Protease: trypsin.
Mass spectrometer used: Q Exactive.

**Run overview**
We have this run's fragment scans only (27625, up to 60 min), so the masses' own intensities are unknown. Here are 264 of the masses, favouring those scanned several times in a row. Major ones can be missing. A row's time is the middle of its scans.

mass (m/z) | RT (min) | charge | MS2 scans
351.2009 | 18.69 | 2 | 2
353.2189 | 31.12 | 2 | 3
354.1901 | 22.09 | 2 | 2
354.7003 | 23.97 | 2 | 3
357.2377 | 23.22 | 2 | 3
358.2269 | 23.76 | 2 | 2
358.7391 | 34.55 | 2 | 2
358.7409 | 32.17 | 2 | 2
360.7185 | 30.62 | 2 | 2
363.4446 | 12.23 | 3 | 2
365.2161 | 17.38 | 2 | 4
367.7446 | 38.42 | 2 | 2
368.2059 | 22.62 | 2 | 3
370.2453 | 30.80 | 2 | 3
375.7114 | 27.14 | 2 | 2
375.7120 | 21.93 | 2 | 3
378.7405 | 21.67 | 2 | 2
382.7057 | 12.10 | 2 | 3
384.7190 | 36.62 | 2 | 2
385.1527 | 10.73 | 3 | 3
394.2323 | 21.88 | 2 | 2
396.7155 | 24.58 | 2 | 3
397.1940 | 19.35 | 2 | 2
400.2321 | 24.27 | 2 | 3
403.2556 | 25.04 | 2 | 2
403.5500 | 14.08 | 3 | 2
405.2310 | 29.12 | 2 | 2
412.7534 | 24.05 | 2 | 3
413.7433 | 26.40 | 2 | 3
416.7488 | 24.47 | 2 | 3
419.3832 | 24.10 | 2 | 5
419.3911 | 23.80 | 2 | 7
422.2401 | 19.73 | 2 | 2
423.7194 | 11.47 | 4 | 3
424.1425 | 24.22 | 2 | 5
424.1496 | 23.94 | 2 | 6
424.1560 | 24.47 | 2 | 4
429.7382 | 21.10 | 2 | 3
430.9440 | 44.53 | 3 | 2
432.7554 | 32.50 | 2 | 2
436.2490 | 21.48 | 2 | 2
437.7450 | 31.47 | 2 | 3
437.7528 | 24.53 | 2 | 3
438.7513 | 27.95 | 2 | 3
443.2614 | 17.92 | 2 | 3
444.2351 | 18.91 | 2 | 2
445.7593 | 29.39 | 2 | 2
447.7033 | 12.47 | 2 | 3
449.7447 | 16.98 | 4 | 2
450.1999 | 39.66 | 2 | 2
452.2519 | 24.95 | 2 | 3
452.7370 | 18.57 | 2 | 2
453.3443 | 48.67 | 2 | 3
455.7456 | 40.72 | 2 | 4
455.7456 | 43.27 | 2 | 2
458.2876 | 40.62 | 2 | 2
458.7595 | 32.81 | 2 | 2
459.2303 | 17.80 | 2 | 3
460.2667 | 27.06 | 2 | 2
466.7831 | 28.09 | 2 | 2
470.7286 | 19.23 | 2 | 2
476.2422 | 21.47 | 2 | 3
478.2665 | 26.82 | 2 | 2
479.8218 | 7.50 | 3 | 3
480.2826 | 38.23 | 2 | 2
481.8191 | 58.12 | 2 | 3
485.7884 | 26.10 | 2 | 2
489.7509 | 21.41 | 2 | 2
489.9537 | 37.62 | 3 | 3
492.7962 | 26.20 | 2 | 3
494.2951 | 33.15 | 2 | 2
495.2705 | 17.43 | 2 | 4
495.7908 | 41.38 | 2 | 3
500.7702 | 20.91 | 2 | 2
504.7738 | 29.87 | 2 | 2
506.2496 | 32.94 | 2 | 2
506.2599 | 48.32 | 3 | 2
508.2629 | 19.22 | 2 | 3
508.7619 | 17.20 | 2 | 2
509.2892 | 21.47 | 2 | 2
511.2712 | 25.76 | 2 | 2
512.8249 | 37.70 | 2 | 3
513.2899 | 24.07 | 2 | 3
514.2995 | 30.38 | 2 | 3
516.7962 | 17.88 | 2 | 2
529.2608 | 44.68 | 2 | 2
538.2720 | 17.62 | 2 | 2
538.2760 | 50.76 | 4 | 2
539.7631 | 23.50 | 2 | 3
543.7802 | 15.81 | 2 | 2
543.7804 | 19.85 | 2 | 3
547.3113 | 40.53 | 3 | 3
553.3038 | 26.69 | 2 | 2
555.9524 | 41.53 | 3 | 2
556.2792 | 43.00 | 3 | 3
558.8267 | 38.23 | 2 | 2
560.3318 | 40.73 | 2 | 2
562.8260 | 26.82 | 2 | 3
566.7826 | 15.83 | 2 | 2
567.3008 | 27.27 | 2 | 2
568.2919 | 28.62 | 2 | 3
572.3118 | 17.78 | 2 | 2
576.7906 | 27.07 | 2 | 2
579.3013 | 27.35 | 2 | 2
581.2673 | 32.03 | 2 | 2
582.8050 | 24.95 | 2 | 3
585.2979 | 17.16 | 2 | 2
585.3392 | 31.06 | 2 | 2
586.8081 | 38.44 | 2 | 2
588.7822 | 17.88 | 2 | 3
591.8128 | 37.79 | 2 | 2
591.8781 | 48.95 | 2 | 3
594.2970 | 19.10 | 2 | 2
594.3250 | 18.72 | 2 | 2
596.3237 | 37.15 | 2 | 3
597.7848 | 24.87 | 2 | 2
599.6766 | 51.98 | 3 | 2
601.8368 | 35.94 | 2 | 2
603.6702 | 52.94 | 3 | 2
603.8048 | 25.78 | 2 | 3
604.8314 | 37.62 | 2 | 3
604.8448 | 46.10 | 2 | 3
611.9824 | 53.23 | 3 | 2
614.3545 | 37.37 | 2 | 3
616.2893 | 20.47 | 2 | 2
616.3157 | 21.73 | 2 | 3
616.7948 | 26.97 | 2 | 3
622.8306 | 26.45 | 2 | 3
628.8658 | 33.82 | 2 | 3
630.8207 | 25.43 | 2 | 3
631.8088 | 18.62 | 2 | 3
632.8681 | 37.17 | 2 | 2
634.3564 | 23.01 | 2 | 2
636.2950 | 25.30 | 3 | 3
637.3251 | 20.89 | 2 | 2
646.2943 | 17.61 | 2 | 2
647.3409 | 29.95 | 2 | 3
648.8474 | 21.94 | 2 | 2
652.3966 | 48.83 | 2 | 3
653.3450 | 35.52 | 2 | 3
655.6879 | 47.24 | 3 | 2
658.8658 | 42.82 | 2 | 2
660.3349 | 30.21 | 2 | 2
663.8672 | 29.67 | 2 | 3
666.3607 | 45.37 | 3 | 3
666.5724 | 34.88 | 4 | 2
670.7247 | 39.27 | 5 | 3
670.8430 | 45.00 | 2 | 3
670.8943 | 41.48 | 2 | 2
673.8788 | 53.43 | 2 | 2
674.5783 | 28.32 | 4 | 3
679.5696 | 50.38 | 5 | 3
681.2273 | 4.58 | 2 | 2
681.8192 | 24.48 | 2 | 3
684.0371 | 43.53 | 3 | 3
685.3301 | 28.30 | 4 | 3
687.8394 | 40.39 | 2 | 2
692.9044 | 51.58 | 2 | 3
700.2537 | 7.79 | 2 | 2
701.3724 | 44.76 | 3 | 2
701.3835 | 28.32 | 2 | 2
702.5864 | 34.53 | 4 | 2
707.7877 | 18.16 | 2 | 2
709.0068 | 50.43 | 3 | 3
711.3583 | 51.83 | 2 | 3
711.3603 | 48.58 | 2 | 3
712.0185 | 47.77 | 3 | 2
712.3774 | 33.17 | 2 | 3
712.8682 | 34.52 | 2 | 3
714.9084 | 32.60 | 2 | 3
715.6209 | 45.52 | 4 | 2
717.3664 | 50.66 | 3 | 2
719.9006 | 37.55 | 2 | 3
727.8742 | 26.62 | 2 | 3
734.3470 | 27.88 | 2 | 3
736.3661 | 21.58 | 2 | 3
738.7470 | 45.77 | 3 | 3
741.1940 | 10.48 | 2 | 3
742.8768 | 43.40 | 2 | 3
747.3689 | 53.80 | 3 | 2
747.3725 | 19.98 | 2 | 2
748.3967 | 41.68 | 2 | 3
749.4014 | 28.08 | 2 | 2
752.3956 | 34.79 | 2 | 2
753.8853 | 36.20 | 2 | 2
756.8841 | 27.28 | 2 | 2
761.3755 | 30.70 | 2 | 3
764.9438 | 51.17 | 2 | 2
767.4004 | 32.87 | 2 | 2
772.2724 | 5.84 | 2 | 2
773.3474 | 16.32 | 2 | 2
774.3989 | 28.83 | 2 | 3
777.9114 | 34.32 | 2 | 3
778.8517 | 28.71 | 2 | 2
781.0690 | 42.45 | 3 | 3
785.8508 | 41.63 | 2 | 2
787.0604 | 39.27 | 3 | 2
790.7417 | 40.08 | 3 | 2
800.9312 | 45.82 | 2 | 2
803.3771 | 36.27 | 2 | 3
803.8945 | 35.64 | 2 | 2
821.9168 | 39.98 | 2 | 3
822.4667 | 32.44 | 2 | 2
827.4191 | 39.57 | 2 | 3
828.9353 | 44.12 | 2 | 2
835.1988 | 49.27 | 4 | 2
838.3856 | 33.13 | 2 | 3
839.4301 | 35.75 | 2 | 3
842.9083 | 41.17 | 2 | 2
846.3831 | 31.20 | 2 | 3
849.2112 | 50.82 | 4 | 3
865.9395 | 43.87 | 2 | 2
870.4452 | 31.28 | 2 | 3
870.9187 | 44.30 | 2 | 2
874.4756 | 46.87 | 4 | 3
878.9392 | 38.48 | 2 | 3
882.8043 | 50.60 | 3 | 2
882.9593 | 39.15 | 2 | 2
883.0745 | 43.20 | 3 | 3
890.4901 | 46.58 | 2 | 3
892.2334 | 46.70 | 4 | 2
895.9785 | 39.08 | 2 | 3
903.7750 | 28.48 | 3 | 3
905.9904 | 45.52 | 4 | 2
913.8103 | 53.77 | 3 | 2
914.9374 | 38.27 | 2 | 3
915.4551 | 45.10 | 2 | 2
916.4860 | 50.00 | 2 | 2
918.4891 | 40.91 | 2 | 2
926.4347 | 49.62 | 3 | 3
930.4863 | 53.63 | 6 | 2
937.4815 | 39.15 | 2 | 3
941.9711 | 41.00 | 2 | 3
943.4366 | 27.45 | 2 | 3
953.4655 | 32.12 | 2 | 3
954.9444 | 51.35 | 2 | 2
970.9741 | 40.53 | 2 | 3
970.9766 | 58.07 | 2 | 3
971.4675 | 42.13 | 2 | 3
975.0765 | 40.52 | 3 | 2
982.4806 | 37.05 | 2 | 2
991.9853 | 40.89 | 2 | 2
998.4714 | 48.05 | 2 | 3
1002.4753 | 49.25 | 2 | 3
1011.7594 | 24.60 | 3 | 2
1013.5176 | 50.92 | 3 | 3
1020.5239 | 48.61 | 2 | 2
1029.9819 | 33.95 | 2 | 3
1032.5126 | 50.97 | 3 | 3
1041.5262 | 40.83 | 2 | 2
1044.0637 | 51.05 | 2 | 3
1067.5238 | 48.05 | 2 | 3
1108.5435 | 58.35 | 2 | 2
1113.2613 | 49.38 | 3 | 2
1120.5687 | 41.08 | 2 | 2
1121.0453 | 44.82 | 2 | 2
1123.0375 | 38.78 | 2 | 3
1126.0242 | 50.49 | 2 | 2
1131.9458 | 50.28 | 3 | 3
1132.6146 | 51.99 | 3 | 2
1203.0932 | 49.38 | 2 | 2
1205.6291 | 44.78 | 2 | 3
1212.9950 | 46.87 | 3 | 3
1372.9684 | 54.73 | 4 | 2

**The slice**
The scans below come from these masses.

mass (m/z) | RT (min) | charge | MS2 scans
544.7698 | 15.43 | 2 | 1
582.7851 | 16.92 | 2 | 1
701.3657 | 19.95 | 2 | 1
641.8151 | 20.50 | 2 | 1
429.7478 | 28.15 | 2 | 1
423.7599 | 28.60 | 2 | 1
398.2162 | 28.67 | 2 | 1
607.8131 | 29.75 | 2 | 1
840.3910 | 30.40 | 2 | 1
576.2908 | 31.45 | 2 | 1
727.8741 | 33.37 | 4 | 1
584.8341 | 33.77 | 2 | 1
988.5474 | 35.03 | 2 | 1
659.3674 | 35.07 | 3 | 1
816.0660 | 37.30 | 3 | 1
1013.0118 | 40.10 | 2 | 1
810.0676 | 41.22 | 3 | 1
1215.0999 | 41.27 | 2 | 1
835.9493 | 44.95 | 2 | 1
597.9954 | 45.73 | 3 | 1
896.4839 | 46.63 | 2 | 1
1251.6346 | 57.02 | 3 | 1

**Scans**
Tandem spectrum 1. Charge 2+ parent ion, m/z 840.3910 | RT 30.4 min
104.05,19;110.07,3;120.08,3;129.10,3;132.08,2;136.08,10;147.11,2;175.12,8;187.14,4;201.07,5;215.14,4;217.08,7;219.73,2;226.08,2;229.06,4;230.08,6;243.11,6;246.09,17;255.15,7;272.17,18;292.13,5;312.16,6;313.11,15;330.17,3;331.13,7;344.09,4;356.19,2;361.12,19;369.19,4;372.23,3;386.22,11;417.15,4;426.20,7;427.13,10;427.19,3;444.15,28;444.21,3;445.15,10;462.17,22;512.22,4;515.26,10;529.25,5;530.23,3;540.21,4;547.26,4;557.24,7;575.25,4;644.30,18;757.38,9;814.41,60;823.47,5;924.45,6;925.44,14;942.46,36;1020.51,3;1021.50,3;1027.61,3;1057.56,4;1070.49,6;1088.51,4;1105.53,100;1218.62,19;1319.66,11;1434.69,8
Fragment ions:
* 175.12 = y1 +R
* 272.17 = y2 +P
* 386.22 = y3 +N
* 515.26 = y4 +E
* 644.30 = y5 +E
* 757.38 = y6 +I
* 814.41 = y7 +G
* 942.46 = y8 +Q
* 1105.53 = y9 +Y
* 1218.62 = y10 +I
* 1319.66 = y11 +T
* 1434.69 = y12 +D
* 246.09 = b2 +MN
* 361.12 = b3 +D
* 462.17 = b4 +T
* 575.25 = b5 +I
* 255.15 = y2-NH3
* 369.19 = y3-NH3
* 924.45 = y8-H2O
* 925.44 = y8-NH3
* 1088.51 = y9-NH3
* 229.06 = b2-NH3
* 344.09 = b3-NH3
* 444.15 = b4-H2O
* 557.24 = b5-H2O
* 547.26 = a5
* 187.14 = int TI-CO
* 215.14 = int TI
* 217.08 = int DT
* 230.08 = int ND
* 292.13 = int YQ
* 312.16 = int DTI-H2O
* 313.11 = int NDT-H2O
* 330.17 = int DTI
* 331.13 = int NDT
* 444.21 = int NDTI
* 104.05 = imm M
* 136.08 = imm Y
Sequence: MNDTIYQGIEENPR 99%

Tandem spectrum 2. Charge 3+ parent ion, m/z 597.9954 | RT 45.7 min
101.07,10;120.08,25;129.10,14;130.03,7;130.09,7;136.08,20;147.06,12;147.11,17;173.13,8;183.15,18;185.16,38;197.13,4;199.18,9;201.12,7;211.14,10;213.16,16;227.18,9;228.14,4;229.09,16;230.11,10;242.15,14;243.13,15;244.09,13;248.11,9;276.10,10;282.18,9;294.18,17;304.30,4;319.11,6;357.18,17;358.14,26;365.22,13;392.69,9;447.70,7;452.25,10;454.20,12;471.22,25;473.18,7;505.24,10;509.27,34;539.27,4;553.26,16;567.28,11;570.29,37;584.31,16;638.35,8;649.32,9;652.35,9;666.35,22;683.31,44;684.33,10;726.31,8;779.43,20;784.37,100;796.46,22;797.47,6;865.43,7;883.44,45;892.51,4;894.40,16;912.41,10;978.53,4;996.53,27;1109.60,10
Fragment ions:
* 147.11 = y1 +K
* 294.18 = y2 +F
* 365.22 = y3 +A
* 452.25 = y4 +S
* 509.27 = y5 +G
* 683.31 = y6 +C(pam)
* 784.37 = y7 +T
* 392.69 = y7 2+
* 883.44 = y8 +V
* 996.53 = y9 +L
* 1109.60 = y10 +I
* 213.16 = b2 +VL
* 570.29 = b5 +NNE
* 796.46 = b7 +II
* 129.10 = y1-H2O
* 130.09 = y1-NH3
* 865.43 = y8-H2O
* 553.26 = b5-NH3
* 666.35 = b6-NH3
* 779.43 = b7-NH3
* 892.51 = b8-NH3
* 185.16 = a2
* 173.13 = int VT-CO
* 199.18 = int II-CO
* 201.12 = int VT
* 227.18 = int II
* 228.14 = int LN
* 229.09 = int NN
* 243.13 = int EI
* 244.09 = int NE
* 248.11 = int TC(pam)-CO
* 276.10 = int TC(pam)
* 319.11 = int C(pam)GS
* 357.18 = int NEI
* 358.14 = int NNE
* 471.22 = int LNNE
* 120.08 = imm F
Sequence: VLNNEIILVTC(pam)GSAFK 99%

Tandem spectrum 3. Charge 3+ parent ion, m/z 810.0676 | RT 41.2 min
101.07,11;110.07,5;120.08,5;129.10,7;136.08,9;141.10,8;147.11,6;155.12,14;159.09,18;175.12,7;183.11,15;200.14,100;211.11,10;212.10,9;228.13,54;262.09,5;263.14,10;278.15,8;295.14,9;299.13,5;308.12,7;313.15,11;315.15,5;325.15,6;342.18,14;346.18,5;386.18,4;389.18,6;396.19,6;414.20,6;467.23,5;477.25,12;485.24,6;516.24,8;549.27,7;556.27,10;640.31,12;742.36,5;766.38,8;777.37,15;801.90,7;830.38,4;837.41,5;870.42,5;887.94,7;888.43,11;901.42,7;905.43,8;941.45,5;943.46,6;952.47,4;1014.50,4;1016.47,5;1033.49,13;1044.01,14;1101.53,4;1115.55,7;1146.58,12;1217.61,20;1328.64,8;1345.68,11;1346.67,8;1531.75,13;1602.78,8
Fragment ions:
* 147.11 = y1 +K
* 278.15 = y2 +M
* 477.25 = y4 +AQ
* 640.31 = y5 +Y
* 777.37 = y6 +H
* 389.18 = y6 2+
* 905.43 = y7 +Q
* 1033.49 = y8 +Q
* 1146.58 = y9 +L
* 1217.61 = y10 +A
* 1345.68 = y11 +Q
* 1531.75 = y12 +W
* 766.38 = y12 2+
* 1602.78 = y13 +A
* 801.90 = y13 2+
* 837.41 = y14 2+ +A
* 887.94 = y15 2+ +T
* 1044.01 = y18 2+ +PSQ
* 228.13 = b2 +NI
* 342.18 = b3 +N
* 129.10 = y1-H2O
* 1016.47 = y8-NH3
* 1328.64 = y11-NH3
* 943.46 = y16-NH3 2+
* 211.11 = b2-NH3
* 325.15 = b3-NH3
* 200.14 = a2
* 212.10 = int NP
* 295.14 = int PSQ-H2O
* 299.13 = int NPS
* 313.15 = int PSQ
* 315.15 = int WQ
* 386.18 = int AWQ
* 414.20 = int PSQT
* 485.24 = int PSQTA
* 556.27 = int PSQTAA
* 101.07 = imm Q
* 110.07 = imm H
* 136.08 = imm Y
* 159.09 = imm W
Sequence: NINPSQTAAWQALQQHYAQMK 99%

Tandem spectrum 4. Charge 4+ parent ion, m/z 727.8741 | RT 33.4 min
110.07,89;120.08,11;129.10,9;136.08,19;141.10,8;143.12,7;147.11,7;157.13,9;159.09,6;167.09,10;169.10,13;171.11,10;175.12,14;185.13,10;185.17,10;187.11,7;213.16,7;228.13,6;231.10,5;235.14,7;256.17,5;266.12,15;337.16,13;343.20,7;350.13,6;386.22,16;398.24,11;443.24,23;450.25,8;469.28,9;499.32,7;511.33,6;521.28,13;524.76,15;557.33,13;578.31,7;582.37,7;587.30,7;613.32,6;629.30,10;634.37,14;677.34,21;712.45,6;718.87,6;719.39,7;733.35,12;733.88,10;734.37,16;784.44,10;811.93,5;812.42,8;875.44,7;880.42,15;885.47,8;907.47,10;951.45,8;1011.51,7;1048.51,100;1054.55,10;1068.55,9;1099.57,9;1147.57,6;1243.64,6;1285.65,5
Fragment ions:
* 175.12 = y1 +R
* 733.35 = y7
* 880.42 = y8 +F
* 951.45 = y9 +A
* 1048.51 = y10 +P
* 524.76 = y10 2+
* 1147.57 = y11 +V
* 1011.51 = y20 2+
* 1285.65 = y25 2+
* 266.12 = b3 +AGH
* 337.16 = b4 +A
* 450.25 = b5 +I
* 521.28 = b6 +A
* 634.37 = b7 +I
* 386.22 = b8 2+ +H
* 885.47 = b9 +N
* 443.24 = b9 2+
* 677.34 = b14 2+
* 733.88 = b15 2+ +L
* 811.93 = b17 2+ +VG
* 587.30 = b18 3+ +H
* 141.10 = int PA-CO
* 157.13 = int AI-CO
* 169.10 = int PA
* 185.13 = int AI
* 185.17 = int LV-CO
* 213.16 = int LV
* 231.10 = int ET
* 256.17 = int AIA
* 110.07 = imm H
* 120.08 = imm F
* 734.37 = b15 2+ M+1
* 812.42 = b17 2+ M+1
Sequence: AGHAIAIHNPANGELVGHVPAFGAEETAR isolated at M+2 99%

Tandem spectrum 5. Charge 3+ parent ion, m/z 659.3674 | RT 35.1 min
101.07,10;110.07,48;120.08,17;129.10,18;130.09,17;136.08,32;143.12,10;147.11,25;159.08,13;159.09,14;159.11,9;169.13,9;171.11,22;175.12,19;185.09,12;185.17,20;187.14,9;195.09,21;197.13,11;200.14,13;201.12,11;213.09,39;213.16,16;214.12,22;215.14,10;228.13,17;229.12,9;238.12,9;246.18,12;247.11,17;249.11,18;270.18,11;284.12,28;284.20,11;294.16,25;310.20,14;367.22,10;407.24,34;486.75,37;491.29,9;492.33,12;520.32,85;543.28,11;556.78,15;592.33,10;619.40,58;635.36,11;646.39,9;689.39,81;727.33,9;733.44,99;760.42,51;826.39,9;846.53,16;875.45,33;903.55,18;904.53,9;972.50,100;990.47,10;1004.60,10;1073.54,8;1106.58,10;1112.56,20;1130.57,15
Fragment ions:
* 147.11 = y1 +K
* 246.18 = y2 +V
* 159.11 = y3 2+ +A
* 491.29 = y5 +SS
* 592.33 = y6 +T
* 689.39 = y7 +P
* 760.42 = y8 +A
* 875.45 = y9 +D
* 972.50 = y10 +P
* 486.75 = y10 2+
* 1073.54 = y11 +T
* 1130.57 = y12 +G
* 195.09 = b2 +HG
* 294.16 = b3 +V
* 407.24 = b4 +L
* 520.32 = b5 +L
* 619.40 = b6 +V
* 310.20 = b6 2+
* 733.44 = b7 +N
* 367.22 = b7 2+
* 846.53 = b8 +L
* 903.55 = b9 +G
* 1004.60 = b10 +T
* 129.10 = y1-H2O
* 130.09 = y1-NH3
* 1112.56 = y12-H2O
* 556.78 = y12-H2O 2+
* 635.36 = b13-H2O 2+
* 143.12 = int LG-CO
* 159.08 = int GT
* 171.11 = int LG
* 185.09 = int PD-CO
* 185.17 = int VL-CO
* 200.14 = int NL-CO
* 213.09 = int PD
* 213.16 = int VL
* 214.12 = int VN
* 228.13 = int NL
* 270.18 = int GVL
* 284.12 = int PDA
* 543.28 = int PTSSAV
* 110.07 = imm H
Sequence: HGVLLVNLGTPDAPTSSAVK 99%

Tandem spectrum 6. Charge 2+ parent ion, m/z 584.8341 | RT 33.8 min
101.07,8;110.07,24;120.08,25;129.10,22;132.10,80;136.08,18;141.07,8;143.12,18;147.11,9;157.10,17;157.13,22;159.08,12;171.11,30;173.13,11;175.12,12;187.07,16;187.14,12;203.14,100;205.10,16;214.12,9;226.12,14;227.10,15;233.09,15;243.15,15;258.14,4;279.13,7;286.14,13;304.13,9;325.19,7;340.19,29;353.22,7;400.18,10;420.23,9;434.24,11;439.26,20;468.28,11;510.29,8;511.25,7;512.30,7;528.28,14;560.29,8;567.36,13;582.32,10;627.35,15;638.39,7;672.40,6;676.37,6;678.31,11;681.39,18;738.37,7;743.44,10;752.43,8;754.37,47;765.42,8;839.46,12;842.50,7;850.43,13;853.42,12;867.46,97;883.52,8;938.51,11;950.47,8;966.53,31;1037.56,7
Fragment ions:
* 132.10 = y1 +L
* 203.14 = y2 +A
* 883.52 = y8
* 187.07 = b2 +AD
* 286.14 = b3 +V
* 400.18 = b4 +N
* 528.28 = b5 +K
* 754.37 = b7 +PE
* 867.46 = b8 +I
* 434.24 = b8 2+
* 966.53 = b9 +V
* 1037.56 = b10 +A
* 511.25 = b5-NH3
* 850.43 = b8-NH3
* 159.08 = a2
* 258.14 = a3
* 839.46 = a8
* 143.12 = int VA-CO
* 171.11 = int VA
* 214.12 = int VN
* 227.10 = int PE
* 243.15 = int NK
* 340.19 = int PEI
* 439.26 = int PEIV
* 468.28 = int KPEI
Sequence: ADVNKPEIVAL 99%

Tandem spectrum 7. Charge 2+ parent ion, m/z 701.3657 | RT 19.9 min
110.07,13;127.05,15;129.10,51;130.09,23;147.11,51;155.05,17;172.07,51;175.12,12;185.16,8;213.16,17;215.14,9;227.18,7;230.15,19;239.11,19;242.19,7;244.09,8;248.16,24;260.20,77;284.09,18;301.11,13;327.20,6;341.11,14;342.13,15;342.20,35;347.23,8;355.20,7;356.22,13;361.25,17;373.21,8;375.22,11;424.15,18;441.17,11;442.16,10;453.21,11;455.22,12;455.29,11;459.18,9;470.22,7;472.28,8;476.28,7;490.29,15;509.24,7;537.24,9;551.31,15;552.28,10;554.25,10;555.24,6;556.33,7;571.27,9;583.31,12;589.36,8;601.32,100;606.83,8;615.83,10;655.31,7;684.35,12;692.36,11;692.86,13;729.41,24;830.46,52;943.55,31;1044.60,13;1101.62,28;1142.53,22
Fragment ions:
* 147.11 = y1 +K
* 260.20 = y2 +L
* 375.22 = y3 +D
* 601.32 = y5 +PE
* 729.41 = y6 +K
* 830.46 = y7 +T
* 943.55 = y8 +I
* 472.28 = y8 2+
* 1044.60 = y9 +T
* 1101.62 = y10 +G
* 551.31 = y10 2+
* 615.83 = y11 2+ +E
* 172.07 = b2 +GN
* 301.11 = b3 +E
* 459.18 = b5 +GT
* 1142.53 = b11
* 129.10 = y1-H2O
* 130.09 = y1-NH3
* 242.19 = y2-H2O
* 583.31 = y5-H2O
* 606.83 = y11-H2O 2+
* 155.05 = b2-NH3
* 284.09 = b3-NH3
* 341.11 = b4-NH3
* 441.17 = b5-H2O
* 442.16 = b5-NH3
* 554.25 = b6-H2O
* 555.24 = b6-NH3
* 655.31 = b7-H2O
* 692.36 = p-H2O 2+
* 692.86 = p-NH3 2+
* 215.14 = int TI
* 230.15 = int TK
* 244.09 = int NE
* 327.20 = int TKP
* 342.13 = int PED
* 355.20 = int KPE
* 373.21 = int GTIT
* 455.22 = int PEDL
* 470.22 = int KPED
Sequence: GNEGTITKPEDLK 99%

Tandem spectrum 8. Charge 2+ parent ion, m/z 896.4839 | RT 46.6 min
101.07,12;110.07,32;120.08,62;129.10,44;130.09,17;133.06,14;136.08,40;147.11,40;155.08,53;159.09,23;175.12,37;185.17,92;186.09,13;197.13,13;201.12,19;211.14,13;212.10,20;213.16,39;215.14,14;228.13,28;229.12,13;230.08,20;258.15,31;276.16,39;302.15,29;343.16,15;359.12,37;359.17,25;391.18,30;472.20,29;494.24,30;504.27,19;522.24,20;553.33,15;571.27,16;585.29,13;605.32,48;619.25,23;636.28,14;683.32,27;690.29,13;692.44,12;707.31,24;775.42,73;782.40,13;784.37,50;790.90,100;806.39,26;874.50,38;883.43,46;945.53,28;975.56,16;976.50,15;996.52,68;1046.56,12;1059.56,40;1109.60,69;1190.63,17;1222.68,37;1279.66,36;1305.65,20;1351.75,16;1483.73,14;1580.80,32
The same neutral mass as scan 2, at another charge. The peaks in common include that scan's b2, y1, y6, y7, y8, y9 and y10.
Fragment ions:
* 147.11 = y1 +K
* 683.32 = y6
* 784.37 = y7 +T
* 883.43 = y8 +V
* 996.52 = y9 +L
* 1109.60 = y10 +I
* 1222.68 = y11 +I
* 213.16 = b2 +VL
* 129.10 = y1-H2O
* 130.09 = y1-NH3
* 185.17 = a2
* 120.08 = imm F
Sequence: VLNNEIILVTC(pam)GSAFK 90%

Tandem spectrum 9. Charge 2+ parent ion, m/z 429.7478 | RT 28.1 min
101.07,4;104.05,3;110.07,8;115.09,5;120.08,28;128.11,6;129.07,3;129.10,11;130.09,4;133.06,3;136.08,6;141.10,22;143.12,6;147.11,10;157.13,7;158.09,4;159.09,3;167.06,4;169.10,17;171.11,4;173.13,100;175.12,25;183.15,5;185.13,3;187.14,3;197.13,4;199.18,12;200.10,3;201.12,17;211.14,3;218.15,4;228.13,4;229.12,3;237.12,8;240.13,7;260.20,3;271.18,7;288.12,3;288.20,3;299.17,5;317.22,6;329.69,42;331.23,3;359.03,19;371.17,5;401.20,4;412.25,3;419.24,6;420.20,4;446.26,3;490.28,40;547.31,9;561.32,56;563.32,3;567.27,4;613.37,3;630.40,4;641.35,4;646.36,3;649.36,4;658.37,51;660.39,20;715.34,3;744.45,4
Fragment ions:
* 175.12 = y1 +R
* 288.20 = y2 +L
* 419.24 = y3 +M
* 490.28 = y4 +A
* 561.32 = y5 +A
* 658.37 = y6 +P
* 329.69 = y6 2+
* 201.12 = b2 +SI
* 158.09 = y1-NH3
* 271.18 = y2-NH3
* 641.35 = y6-NH3
* 173.13 = a2
* 141.10 = int PA-CO
* 169.10 = int PA
* 183.15 = int IP-CO
* 211.14 = int IP
* 240.13 = int PAA
* 371.17 = int PAAM
* 104.05 = imm M
Sequence: SIPAAMLR 99%

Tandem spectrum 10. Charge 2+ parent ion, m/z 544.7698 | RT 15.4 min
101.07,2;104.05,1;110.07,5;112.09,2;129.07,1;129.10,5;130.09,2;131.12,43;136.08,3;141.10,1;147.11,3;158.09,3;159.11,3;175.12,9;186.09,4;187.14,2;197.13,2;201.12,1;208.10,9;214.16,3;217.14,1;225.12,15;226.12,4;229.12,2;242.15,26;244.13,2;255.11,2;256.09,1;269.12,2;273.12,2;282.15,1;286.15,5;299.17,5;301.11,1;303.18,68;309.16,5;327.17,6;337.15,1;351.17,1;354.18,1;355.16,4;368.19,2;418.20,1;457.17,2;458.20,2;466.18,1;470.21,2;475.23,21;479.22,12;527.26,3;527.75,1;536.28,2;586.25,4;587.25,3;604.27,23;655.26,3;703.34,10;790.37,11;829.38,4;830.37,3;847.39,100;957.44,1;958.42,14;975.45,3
Fragment ions:
* 175.12 = y1 +R
* 303.18 = y2 +Q
* 418.20 = y3 +D
* 475.23 = y4 +G
* 604.27 = y5 +E
* 703.34 = y6 +V
* 790.37 = y7 +S
* 847.39 = y8 +G
* 975.45 = y9 +Q
* 242.15 = b2 +LQ
* 299.17 = b3 +G
* 158.09 = y1-NH3
* 286.15 = y2-NH3
* 458.20 = y4-NH3
* 586.25 = y5-H2O
* 587.25 = y5-NH3
* 829.38 = y8-H2O
* 830.37 = y8-NH3
* 957.44 = y9-H2O
* 958.42 = y9-NH3
* 479.22 = y9-H2O 2+
* 225.12 = b2-NH3
* 282.15 = b3-NH3
* 368.19 = b4-H2O
* 214.16 = a2
* 186.09 = int QG
* 201.12 = int VE-CO
* 226.12 = int GSV-H2O
* 229.12 = int VE
* 244.13 = int GSV
* 255.11 = int QGS-H2O
* 273.12 = int QGS
* 301.11 = int GDQ
* 101.07 = imm Q
* 112.09 = imm R-NH3
Sequence: LQGSVEGDQR 99%

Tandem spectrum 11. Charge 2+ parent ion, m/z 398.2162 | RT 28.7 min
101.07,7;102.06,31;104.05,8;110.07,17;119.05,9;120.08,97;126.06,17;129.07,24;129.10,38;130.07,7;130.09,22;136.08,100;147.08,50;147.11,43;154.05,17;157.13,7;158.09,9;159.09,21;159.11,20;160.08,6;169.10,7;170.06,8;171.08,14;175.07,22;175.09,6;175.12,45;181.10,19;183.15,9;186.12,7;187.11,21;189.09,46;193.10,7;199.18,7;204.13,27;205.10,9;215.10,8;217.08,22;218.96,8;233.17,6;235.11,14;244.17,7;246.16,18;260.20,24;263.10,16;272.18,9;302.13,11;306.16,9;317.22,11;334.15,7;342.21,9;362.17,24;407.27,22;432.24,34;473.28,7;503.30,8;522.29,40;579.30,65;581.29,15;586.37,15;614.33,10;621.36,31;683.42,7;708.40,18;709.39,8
Fragment ions:
* 147.11 = y1 +K
* 260.20 = y2 +L
* 407.27 = y3 +F
* 522.29 = y4 +D
* 621.36 = y5 +V
* 708.40 = y6 +S
* 175.07 = b2 +SS
* 129.10 = y1-H2O
* 130.09 = y1-NH3
* 147.08 = a2
* 302.13 = int SVD
* 362.17 = int VDF
* 120.08 = imm F
Sequence: SSVDFLK 99%

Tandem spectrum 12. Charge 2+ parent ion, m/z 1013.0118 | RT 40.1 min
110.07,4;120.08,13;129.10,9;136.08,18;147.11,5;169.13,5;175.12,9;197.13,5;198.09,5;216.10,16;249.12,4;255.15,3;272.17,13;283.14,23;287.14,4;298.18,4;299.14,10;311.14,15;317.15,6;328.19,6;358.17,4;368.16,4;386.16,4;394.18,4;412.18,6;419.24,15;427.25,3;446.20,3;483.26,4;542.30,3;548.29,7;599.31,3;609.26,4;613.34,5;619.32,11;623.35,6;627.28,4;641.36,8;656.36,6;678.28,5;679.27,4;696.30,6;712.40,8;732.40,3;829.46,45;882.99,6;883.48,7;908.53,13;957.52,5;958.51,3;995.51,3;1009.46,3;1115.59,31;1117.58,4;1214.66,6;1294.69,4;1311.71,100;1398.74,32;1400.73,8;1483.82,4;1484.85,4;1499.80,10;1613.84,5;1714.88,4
Fragment ions:
* 175.12 = y1 +R
* 272.17 = y2 +P
* 419.24 = y3 +F
* 548.29 = y4 +E
* 619.32 = y5 +A
* 732.40 = y6 +I
* 829.46 = y7 +P
* 957.52 = y8 +Q
* 1115.59 = y10 +TG
* 1214.66 = y11 +V
* 1311.71 = y12 +P
* 656.36 = y12 2+
* 1398.74 = y13 +S
* 1499.80 = y14 +T
* 1613.84 = y15 +N
* 1714.88 = y16 +T
* 311.14 = b2 +YF
* 412.18 = b3 +T
* 627.28 = b5 +NT
* 255.15 = y2-NH3
* 1294.69 = y12-NH3
* 394.18 = b3-H2O
* 609.26 = b5-H2O
* 696.30 = b6-H2O
* 283.14 = a2
* 169.13 = int PV-CO
* 197.13 = int PV
* 198.09 = int TN-H2O
* 216.10 = int TN
* 249.12 = int FT
* 287.14 = int TGQ
* 298.18 = int PVT
* 299.14 = int TNT-H2O
* 317.15 = int TNT
* 483.26 = int PVTGQ
* 120.08 = imm F
* 136.08 = imm Y
Sequence: YFTNTSPVTGQPIAEFPR 99%

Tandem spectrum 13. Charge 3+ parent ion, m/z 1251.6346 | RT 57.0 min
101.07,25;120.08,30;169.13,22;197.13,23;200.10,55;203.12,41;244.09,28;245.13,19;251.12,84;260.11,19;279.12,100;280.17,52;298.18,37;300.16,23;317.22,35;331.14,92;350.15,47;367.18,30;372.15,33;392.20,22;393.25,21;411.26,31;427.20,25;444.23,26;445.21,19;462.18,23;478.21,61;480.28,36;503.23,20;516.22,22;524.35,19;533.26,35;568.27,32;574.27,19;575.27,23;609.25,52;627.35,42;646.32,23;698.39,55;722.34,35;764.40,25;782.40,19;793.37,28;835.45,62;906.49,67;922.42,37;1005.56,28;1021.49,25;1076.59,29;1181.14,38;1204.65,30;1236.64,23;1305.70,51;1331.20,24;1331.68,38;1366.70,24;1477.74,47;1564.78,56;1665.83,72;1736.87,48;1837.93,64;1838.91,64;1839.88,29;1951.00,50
Fragment ions:
* 317.22 = y3 +GLK
* 480.28 = y4 +Y
* 627.35 = y5 +F
* 698.39 = y6 +A
* 835.45 = y7 +H
* 906.49 = y8 +A
* 1005.56 = y9 +V
* 1076.59 = y10 +A
* 1204.65 = y12 +GA
* 1305.70 = y13 +T
* 1477.74 = y15 +GD
* 1564.78 = y16 +S
* 1665.83 = y17 +T
* 1736.87 = y18 +A
* 1837.93 = y19 +T
* 1951.00 = y20 +L
* 1181.14 = y24 2+
* 1331.20 = y27 2+ +GDQ
* 1366.70 = y28 2+ +A
* 279.12 = b2 +FM
* 350.15 = b3 +A
* 478.21 = b4 +Q
* 609.25 = b5 +M
* 722.34 = b6 +L
* 793.37 = b7 +A
* 922.42 = b8 +E
* 1021.49 = b9 +V
* 1236.64 = y25-NH3 2+
* 251.12 = a2
* 169.13 = int PV-CO
* 197.13 = int PV
* 200.10 = int AQ
* 244.09 = int DQ
* 245.13 = int ML
* 260.11 = int QM
* 280.17 = int PVT-H2O
* 298.18 = int PVT
* 300.16 = int AEV
* 331.14 = int MAQ
* 372.15 = int AGDQ
* 411.26 = int PVTI
* 444.23 = int AQML
* 445.21 = int MLAE
* 462.18 = int MAQM
* 101.07 = imm Q
* 120.08 = imm F
Sequence: FMAQMLAEVAGDQPVTILTATSGDTGAAVAHAFYGLK 99%

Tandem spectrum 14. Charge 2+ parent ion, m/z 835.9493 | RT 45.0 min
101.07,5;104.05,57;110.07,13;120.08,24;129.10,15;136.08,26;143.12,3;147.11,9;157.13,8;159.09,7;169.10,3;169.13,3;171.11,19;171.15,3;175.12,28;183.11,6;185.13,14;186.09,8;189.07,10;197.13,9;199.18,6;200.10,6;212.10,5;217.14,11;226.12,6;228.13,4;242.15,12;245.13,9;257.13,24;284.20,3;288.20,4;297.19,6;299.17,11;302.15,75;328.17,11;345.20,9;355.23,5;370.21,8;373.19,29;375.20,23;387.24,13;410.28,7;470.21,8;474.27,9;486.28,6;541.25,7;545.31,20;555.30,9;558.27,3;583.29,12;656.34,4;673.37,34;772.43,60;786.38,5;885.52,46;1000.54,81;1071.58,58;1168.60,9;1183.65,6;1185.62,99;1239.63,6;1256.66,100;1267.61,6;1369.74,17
Fragment ions:
* 175.12 = y1 +R
* 375.20 = y3 +AE
* 474.27 = y4 +V
* 545.31 = y5 +A
* 673.37 = y6 +Q
* 772.43 = y7 +V
* 885.52 = y8 +I
* 1000.54 = y9 +D
* 1071.58 = y10 +A
* 1185.62 = y11 +N
* 1256.66 = y12 +A
* 1369.74 = y13 +L
* 171.11 = b2 +IG
* 302.15 = b3 +M
* 486.28 = b5 +LA
* 786.38 = b8 +NAD
* 656.34 = y6-NH3
* 1168.60 = y11-NH3
* 1239.63 = y12-NH3
* 583.29 = b6-NH3
* 143.12 = a2
* 157.13 = int LA-CO
* 185.13 = int LA
* 186.09 = int AN
* 189.07 = int GM
* 200.10 = int QA
* 217.14 = int ML-CO
* 228.13 = int VQ
* 242.15 = int AVA
* 245.13 = int ML
* 299.17 = int LAN
* 373.19 = int GMLA
* 101.07 = imm Q
* 104.05 = imm M
Sequence: IGMLANADIVQAVAER 99%

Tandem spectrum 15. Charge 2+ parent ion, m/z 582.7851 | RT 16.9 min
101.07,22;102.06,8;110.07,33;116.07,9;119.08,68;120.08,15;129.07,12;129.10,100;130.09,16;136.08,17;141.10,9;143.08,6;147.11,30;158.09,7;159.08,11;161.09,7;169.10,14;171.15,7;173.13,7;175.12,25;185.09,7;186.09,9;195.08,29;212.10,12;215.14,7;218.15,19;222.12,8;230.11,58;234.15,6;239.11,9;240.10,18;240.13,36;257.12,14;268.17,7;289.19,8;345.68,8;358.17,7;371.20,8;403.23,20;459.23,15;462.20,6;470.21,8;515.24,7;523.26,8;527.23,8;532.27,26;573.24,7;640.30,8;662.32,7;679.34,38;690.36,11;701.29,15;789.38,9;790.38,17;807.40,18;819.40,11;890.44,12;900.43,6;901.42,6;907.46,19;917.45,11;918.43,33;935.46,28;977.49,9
Fragment ions:
* 147.11 = y1 +K
* 218.15 = y2 +A
* 289.19 = y3 +A
* 403.23 = y4 +N
* 532.27 = y5 +E
* 679.34 = y6 +F
* 807.40 = y7 +Q
* 935.46 = y8 +Q
* 230.11 = b2 +TQ
* 358.17 = b3 +Q
* 129.10 = y1-H2O
* 130.09 = y1-NH3
* 515.24 = y5-NH3
* 662.32 = y6-NH3
* 789.38 = y7-H2O
* 790.38 = y7-NH3
* 917.45 = y8-H2O
* 918.43 = y8-NH3
* 459.23 = y8-H2O 2+
* 523.26 = y9-H2O 2+
* 212.10 = b2-H2O
* 257.12 = int NAA
* 462.20 = int FENA
* 101.07 = imm Q
* 102.06 = imm E
* 120.08 = imm F
Sequence: TQQQFENAAK 99%

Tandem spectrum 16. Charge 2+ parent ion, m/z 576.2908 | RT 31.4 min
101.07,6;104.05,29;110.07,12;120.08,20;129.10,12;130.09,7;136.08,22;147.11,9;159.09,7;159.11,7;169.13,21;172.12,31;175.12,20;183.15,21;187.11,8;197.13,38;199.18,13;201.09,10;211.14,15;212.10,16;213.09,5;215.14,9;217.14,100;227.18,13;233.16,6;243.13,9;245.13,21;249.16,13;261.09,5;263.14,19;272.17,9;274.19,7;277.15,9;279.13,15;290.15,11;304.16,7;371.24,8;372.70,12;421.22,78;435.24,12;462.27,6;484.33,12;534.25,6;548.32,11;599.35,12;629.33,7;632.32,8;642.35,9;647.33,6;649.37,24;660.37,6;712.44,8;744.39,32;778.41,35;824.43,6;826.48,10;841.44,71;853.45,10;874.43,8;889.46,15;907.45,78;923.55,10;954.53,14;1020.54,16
Fragment ions:
* 279.13 = y2 +PY
* 435.24 = y3 +R
* 548.32 = y4 +I
* 649.37 = y5 +T
* 778.41 = y6 +E
* 907.45 = y7 +E
* 1020.54 = y8 +L
* 245.13 = b2 +ML
* 217.14 = a2
* 371.24 = int TIR
* 104.05 = imm M
* 136.08 = imm Y
Sequence: MLEETIRPY 99%

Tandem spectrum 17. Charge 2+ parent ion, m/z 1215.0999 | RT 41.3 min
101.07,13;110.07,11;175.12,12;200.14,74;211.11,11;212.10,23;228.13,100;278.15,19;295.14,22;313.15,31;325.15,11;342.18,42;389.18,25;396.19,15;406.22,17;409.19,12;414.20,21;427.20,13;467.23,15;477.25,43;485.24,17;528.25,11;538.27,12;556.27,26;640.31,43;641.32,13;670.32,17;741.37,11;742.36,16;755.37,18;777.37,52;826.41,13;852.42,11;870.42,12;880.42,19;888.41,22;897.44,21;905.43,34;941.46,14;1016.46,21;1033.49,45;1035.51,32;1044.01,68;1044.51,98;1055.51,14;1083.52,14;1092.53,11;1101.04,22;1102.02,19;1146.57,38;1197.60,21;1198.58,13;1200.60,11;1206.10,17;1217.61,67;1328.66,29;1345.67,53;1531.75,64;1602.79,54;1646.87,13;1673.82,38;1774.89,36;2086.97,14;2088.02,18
Fragment ions:
* 278.15 = y2 +MK
* 406.22 = y3 +Q
* 477.25 = y4 +A
* 640.31 = y5 +Y
* 777.37 = y6 +H
* 905.43 = y7 +Q
* 1033.49 = y8 +Q
* 1146.57 = y9 +L
* 1217.61 = y10 +A
* 1345.67 = y11 +Q
* 1531.75 = y12 +W
* 1602.79 = y13 +A
* 1673.82 = y14 +A
* 1774.89 = y15 +T
* 1044.01 = y18 2+ +PSQ
* 1101.04 = y19 2+ +N
* 228.13 = b2 +NI
* 342.18 = b3 +N
* 755.37 = b7
* 826.41 = b8 +A
* 897.44 = b9 +A
* 1083.52 = b10 +W
* 389.18 = y3-NH3
* 888.41 = y7-NH3
* 1016.46 = y8-NH3
* 1035.51 = y18-NH3 2+
* 1092.53 = y19-NH3 2+
* 211.11 = b2-NH3
* 325.15 = b3-NH3
* 880.42 = b9-NH3
* 200.14 = a2
* 212.10 = int NP
* 295.14 = int PSQ-H2O
* 313.15 = int PSQ
* 414.20 = int PSQT
* 427.20 = int NPSQ
* 485.24 = int PSQTA
* 556.27 = int PSQTAA
* 101.07 = imm Q
* 110.07 = imm H
* 1044.51 = y18 2+ M+1
Sequence: NINPSQTAAWQALQQHYAQMK isolated at M+1 99%

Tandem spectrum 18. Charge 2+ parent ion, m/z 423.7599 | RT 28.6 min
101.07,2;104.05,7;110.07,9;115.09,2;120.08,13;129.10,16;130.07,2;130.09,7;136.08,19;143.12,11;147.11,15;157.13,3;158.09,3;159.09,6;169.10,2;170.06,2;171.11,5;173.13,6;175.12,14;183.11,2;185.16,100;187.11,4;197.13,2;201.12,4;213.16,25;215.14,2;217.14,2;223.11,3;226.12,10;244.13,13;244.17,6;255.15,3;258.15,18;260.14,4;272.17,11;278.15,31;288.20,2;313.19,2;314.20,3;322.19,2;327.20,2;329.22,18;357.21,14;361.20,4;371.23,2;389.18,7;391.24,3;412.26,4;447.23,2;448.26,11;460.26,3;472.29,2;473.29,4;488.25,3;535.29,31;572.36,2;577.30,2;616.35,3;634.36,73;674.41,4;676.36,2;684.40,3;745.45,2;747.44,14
Fragment ions:
* 147.11 = y1 +K
* 278.15 = y2 +M
* 391.24 = y3 +L
* 448.26 = y4 +G
* 535.29 = y5 +S
* 634.36 = y6 +V
* 747.44 = y7 +I
* 213.16 = b2 +VI
* 129.10 = y1-H2O
* 130.09 = y1-NH3
* 260.14 = y2-H2O
* 616.35 = y6-H2O
* 185.16 = a2
* 143.12 = int GL-CO
* 169.10 = int VS-H2O
* 171.11 = int GL
* 187.11 = int VS
* 226.12 = int VSG-H2O
* 244.13 = int VSG
* 258.15 = int SGL
* 357.21 = int IVSG
* 389.18 = int SGLM
* 104.05 = imm M
Sequence: VIVSGLMK 99%

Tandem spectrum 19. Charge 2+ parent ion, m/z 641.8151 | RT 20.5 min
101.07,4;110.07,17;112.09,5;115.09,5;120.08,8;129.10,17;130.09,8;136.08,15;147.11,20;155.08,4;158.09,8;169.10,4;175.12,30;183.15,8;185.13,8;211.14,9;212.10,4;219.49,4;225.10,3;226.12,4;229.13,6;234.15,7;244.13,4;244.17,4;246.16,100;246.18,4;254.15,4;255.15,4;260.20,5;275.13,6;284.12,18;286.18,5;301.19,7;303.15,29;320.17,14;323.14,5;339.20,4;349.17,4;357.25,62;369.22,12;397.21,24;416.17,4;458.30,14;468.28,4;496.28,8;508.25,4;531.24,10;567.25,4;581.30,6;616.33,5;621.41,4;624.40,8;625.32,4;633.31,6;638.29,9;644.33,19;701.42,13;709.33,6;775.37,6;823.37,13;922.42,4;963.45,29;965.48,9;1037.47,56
Fragment ions:
* 175.12 = y1 +R
* 246.16 = y2 +A
* 508.25 = y4 +FD
* 963.45 = y8
* 320.17 = b2 +YR
* 775.37 = b6
* 1037.47 = b8 +FD
* 158.09 = y1-NH3
* 229.13 = y2-NH3
* 303.15 = b2-NH3
* 101.07 = imm Q
* 112.09 = imm R-NH3
* 120.08 = imm F
* 136.08 = imm Y
Sequence: YRPTQEFDAR 90%

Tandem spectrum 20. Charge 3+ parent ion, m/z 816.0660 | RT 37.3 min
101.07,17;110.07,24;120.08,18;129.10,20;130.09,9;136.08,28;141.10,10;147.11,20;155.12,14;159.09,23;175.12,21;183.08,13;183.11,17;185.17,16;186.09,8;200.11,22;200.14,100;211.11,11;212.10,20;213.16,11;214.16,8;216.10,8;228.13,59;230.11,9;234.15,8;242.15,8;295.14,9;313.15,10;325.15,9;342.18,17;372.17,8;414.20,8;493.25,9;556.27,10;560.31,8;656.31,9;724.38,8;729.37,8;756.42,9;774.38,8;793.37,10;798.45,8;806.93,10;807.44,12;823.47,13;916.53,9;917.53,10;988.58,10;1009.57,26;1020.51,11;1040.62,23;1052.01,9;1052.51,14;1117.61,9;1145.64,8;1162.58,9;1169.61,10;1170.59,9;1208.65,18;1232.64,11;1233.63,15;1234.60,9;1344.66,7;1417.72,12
Fragment ions:
* 147.11 = y1 +K
* 493.25 = y4 +AQM(ox)
* 656.31 = y5 +Y
* 793.37 = y6 +H
* 1162.58 = y9 +LQQ
* 1233.63 = y10 +A
* 774.38 = y12 2+ +WQ
* 1052.01 = y18 2+
* 228.13 = b2 +NI
* 342.18 = b3 +N
* 129.10 = y1-H2O
* 130.09 = y1-NH3
* 729.37 = y6-CH4SO
* 1169.61 = y10-CH4SO
* 1344.66 = y11-NH3
* 211.11 = b2-NH3
* 325.15 = b3-NH3
* 200.14 = a2
* 295.14 = int PSQ-H2O
* 313.15 = int PSQ
* 372.17 = int HYA
* 414.20 = int PSQT
* 556.27 = int PSQTAA
* 101.07 = imm Q
* 110.07 = imm H
* 136.08 = imm Y
* 159.09 = imm W
* 1052.51 = y18 2+ M+1
Sequence: NINPSQTAAWQALQQHYAQM(ox)K isolated at M+2 85%

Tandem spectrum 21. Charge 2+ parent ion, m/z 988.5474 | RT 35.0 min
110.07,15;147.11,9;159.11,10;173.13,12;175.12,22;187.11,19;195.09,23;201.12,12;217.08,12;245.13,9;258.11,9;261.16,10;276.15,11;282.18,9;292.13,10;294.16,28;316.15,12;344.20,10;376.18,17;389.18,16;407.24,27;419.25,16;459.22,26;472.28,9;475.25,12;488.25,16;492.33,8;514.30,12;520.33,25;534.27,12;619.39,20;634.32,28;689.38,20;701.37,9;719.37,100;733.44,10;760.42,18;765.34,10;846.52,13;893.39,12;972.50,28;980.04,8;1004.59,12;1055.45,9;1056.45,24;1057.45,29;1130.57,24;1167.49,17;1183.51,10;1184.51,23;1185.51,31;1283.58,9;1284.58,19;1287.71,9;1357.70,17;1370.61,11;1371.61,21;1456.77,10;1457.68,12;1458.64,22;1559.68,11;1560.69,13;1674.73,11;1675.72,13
Same neutral mass as scan 5, at another charge and at about the same time. Recurring here: that scan's b7, b8, b10, y1, y7, y8, y10 and y12.
Fragment ions:
* 147.11 = y1 +K
* 689.38 = y7
* 760.42 = y8 +A
* 972.50 = y10 +PD
* 1130.57 = y12 +GT
* 1357.70 = y14 +NL
* 1456.77 = y15 +V
* 195.09 = b2 +HG
* 294.16 = b3 +V
* 407.24 = b4 +L
* 520.33 = b5 +L
* 619.39 = b6 +V
* 733.44 = b7 +N
* 846.52 = b8 +L
* 1004.59 = b10 +GT
* 1287.71 = b13 +PDA
* 276.15 = b3-H2O
* 492.33 = a5
* 980.04 = p-NH3 2+
* 110.07 = imm H
Sequence: HGVLLVNLGTPDAPTSSAVK 99%

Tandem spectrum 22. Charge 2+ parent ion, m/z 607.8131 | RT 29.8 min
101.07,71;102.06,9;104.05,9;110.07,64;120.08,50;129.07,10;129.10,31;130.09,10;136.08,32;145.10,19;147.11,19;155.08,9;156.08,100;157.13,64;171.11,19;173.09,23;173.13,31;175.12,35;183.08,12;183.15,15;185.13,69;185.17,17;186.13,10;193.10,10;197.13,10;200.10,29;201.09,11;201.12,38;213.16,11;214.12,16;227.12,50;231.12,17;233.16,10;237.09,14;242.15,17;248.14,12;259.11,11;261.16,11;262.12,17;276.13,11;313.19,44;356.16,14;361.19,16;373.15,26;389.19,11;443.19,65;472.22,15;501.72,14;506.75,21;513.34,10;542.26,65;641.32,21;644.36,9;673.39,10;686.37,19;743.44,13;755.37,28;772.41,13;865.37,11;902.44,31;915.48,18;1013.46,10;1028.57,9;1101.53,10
Fragment ions:
* 156.08 = y1 +H
* 227.12 = y2 +A
* 356.16 = y3 +E
* 443.19 = y4 +S
* 542.26 = y5 +V
* 641.32 = y6 +V
* 755.37 = y7 +N
* 902.44 = y8 +F
* 1101.53 = y10 +AQ
* 185.13 = b2 +IA
* 313.19 = b3 +Q
* 1013.46 = y9-NH3
* 506.75 = y9-H2O 2+
* 157.13 = a2
* 173.09 = int EA-CO
* 183.08 = int EA-H2O
* 186.13 = int NV-CO
* 200.10 = int AQ
* 201.09 = int EA
* 214.12 = int NV
* 248.14 = int QF-CO
* 262.12 = int FN
* 276.13 = int QF
* 361.19 = int FNV
* 101.07 = imm Q
* 102.06 = imm E
* 110.07 = imm H
* 120.08 = imm F
Sequence: IAQFNVVSEAH 99%

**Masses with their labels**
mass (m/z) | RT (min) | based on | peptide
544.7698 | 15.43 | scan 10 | LQGSVEGDQR
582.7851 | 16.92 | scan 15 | TQQQFENAAK
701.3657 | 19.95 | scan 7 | GNEGTITKPEDLK
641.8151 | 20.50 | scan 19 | YRPTQEFDAR
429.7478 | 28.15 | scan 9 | SIPAAMLR
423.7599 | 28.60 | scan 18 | VIVSGLMK
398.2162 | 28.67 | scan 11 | SSVDFLK
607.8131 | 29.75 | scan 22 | IAQFNVVSEAH
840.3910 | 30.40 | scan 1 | MNDTIYQGIEENPR
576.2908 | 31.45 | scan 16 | MLEETIRPY
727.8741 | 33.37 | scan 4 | AGHAIAIHNPANGELVGHVPAFGAEETAR isolated at M+2
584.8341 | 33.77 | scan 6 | ADVNKPEIVAL
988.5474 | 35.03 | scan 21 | HGVLLVNLGTPDAPTSSAVK
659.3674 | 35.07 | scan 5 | HGVLLVNLGTPDAPTSSAVK
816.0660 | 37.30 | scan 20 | NINPSQTAAWQALQQHYAQM(ox)K isolated at M+2
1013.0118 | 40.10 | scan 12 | YFTNTSPVTGQPIAEFPR
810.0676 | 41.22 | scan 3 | NINPSQTAAWQALQQHYAQMK
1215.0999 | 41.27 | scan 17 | NINPSQTAAWQALQQHYAQMK isolated at M+1
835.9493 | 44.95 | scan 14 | IGMLANADIVQAVAER
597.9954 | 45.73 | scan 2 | VLNNEIILVTC(pam)GSAFK
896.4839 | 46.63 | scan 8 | VLNNEIILVTC(pam)GSAFK
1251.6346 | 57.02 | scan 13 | FMAQMLAEVAGDQPVTILTATSGDTGAAVAHAFYGLK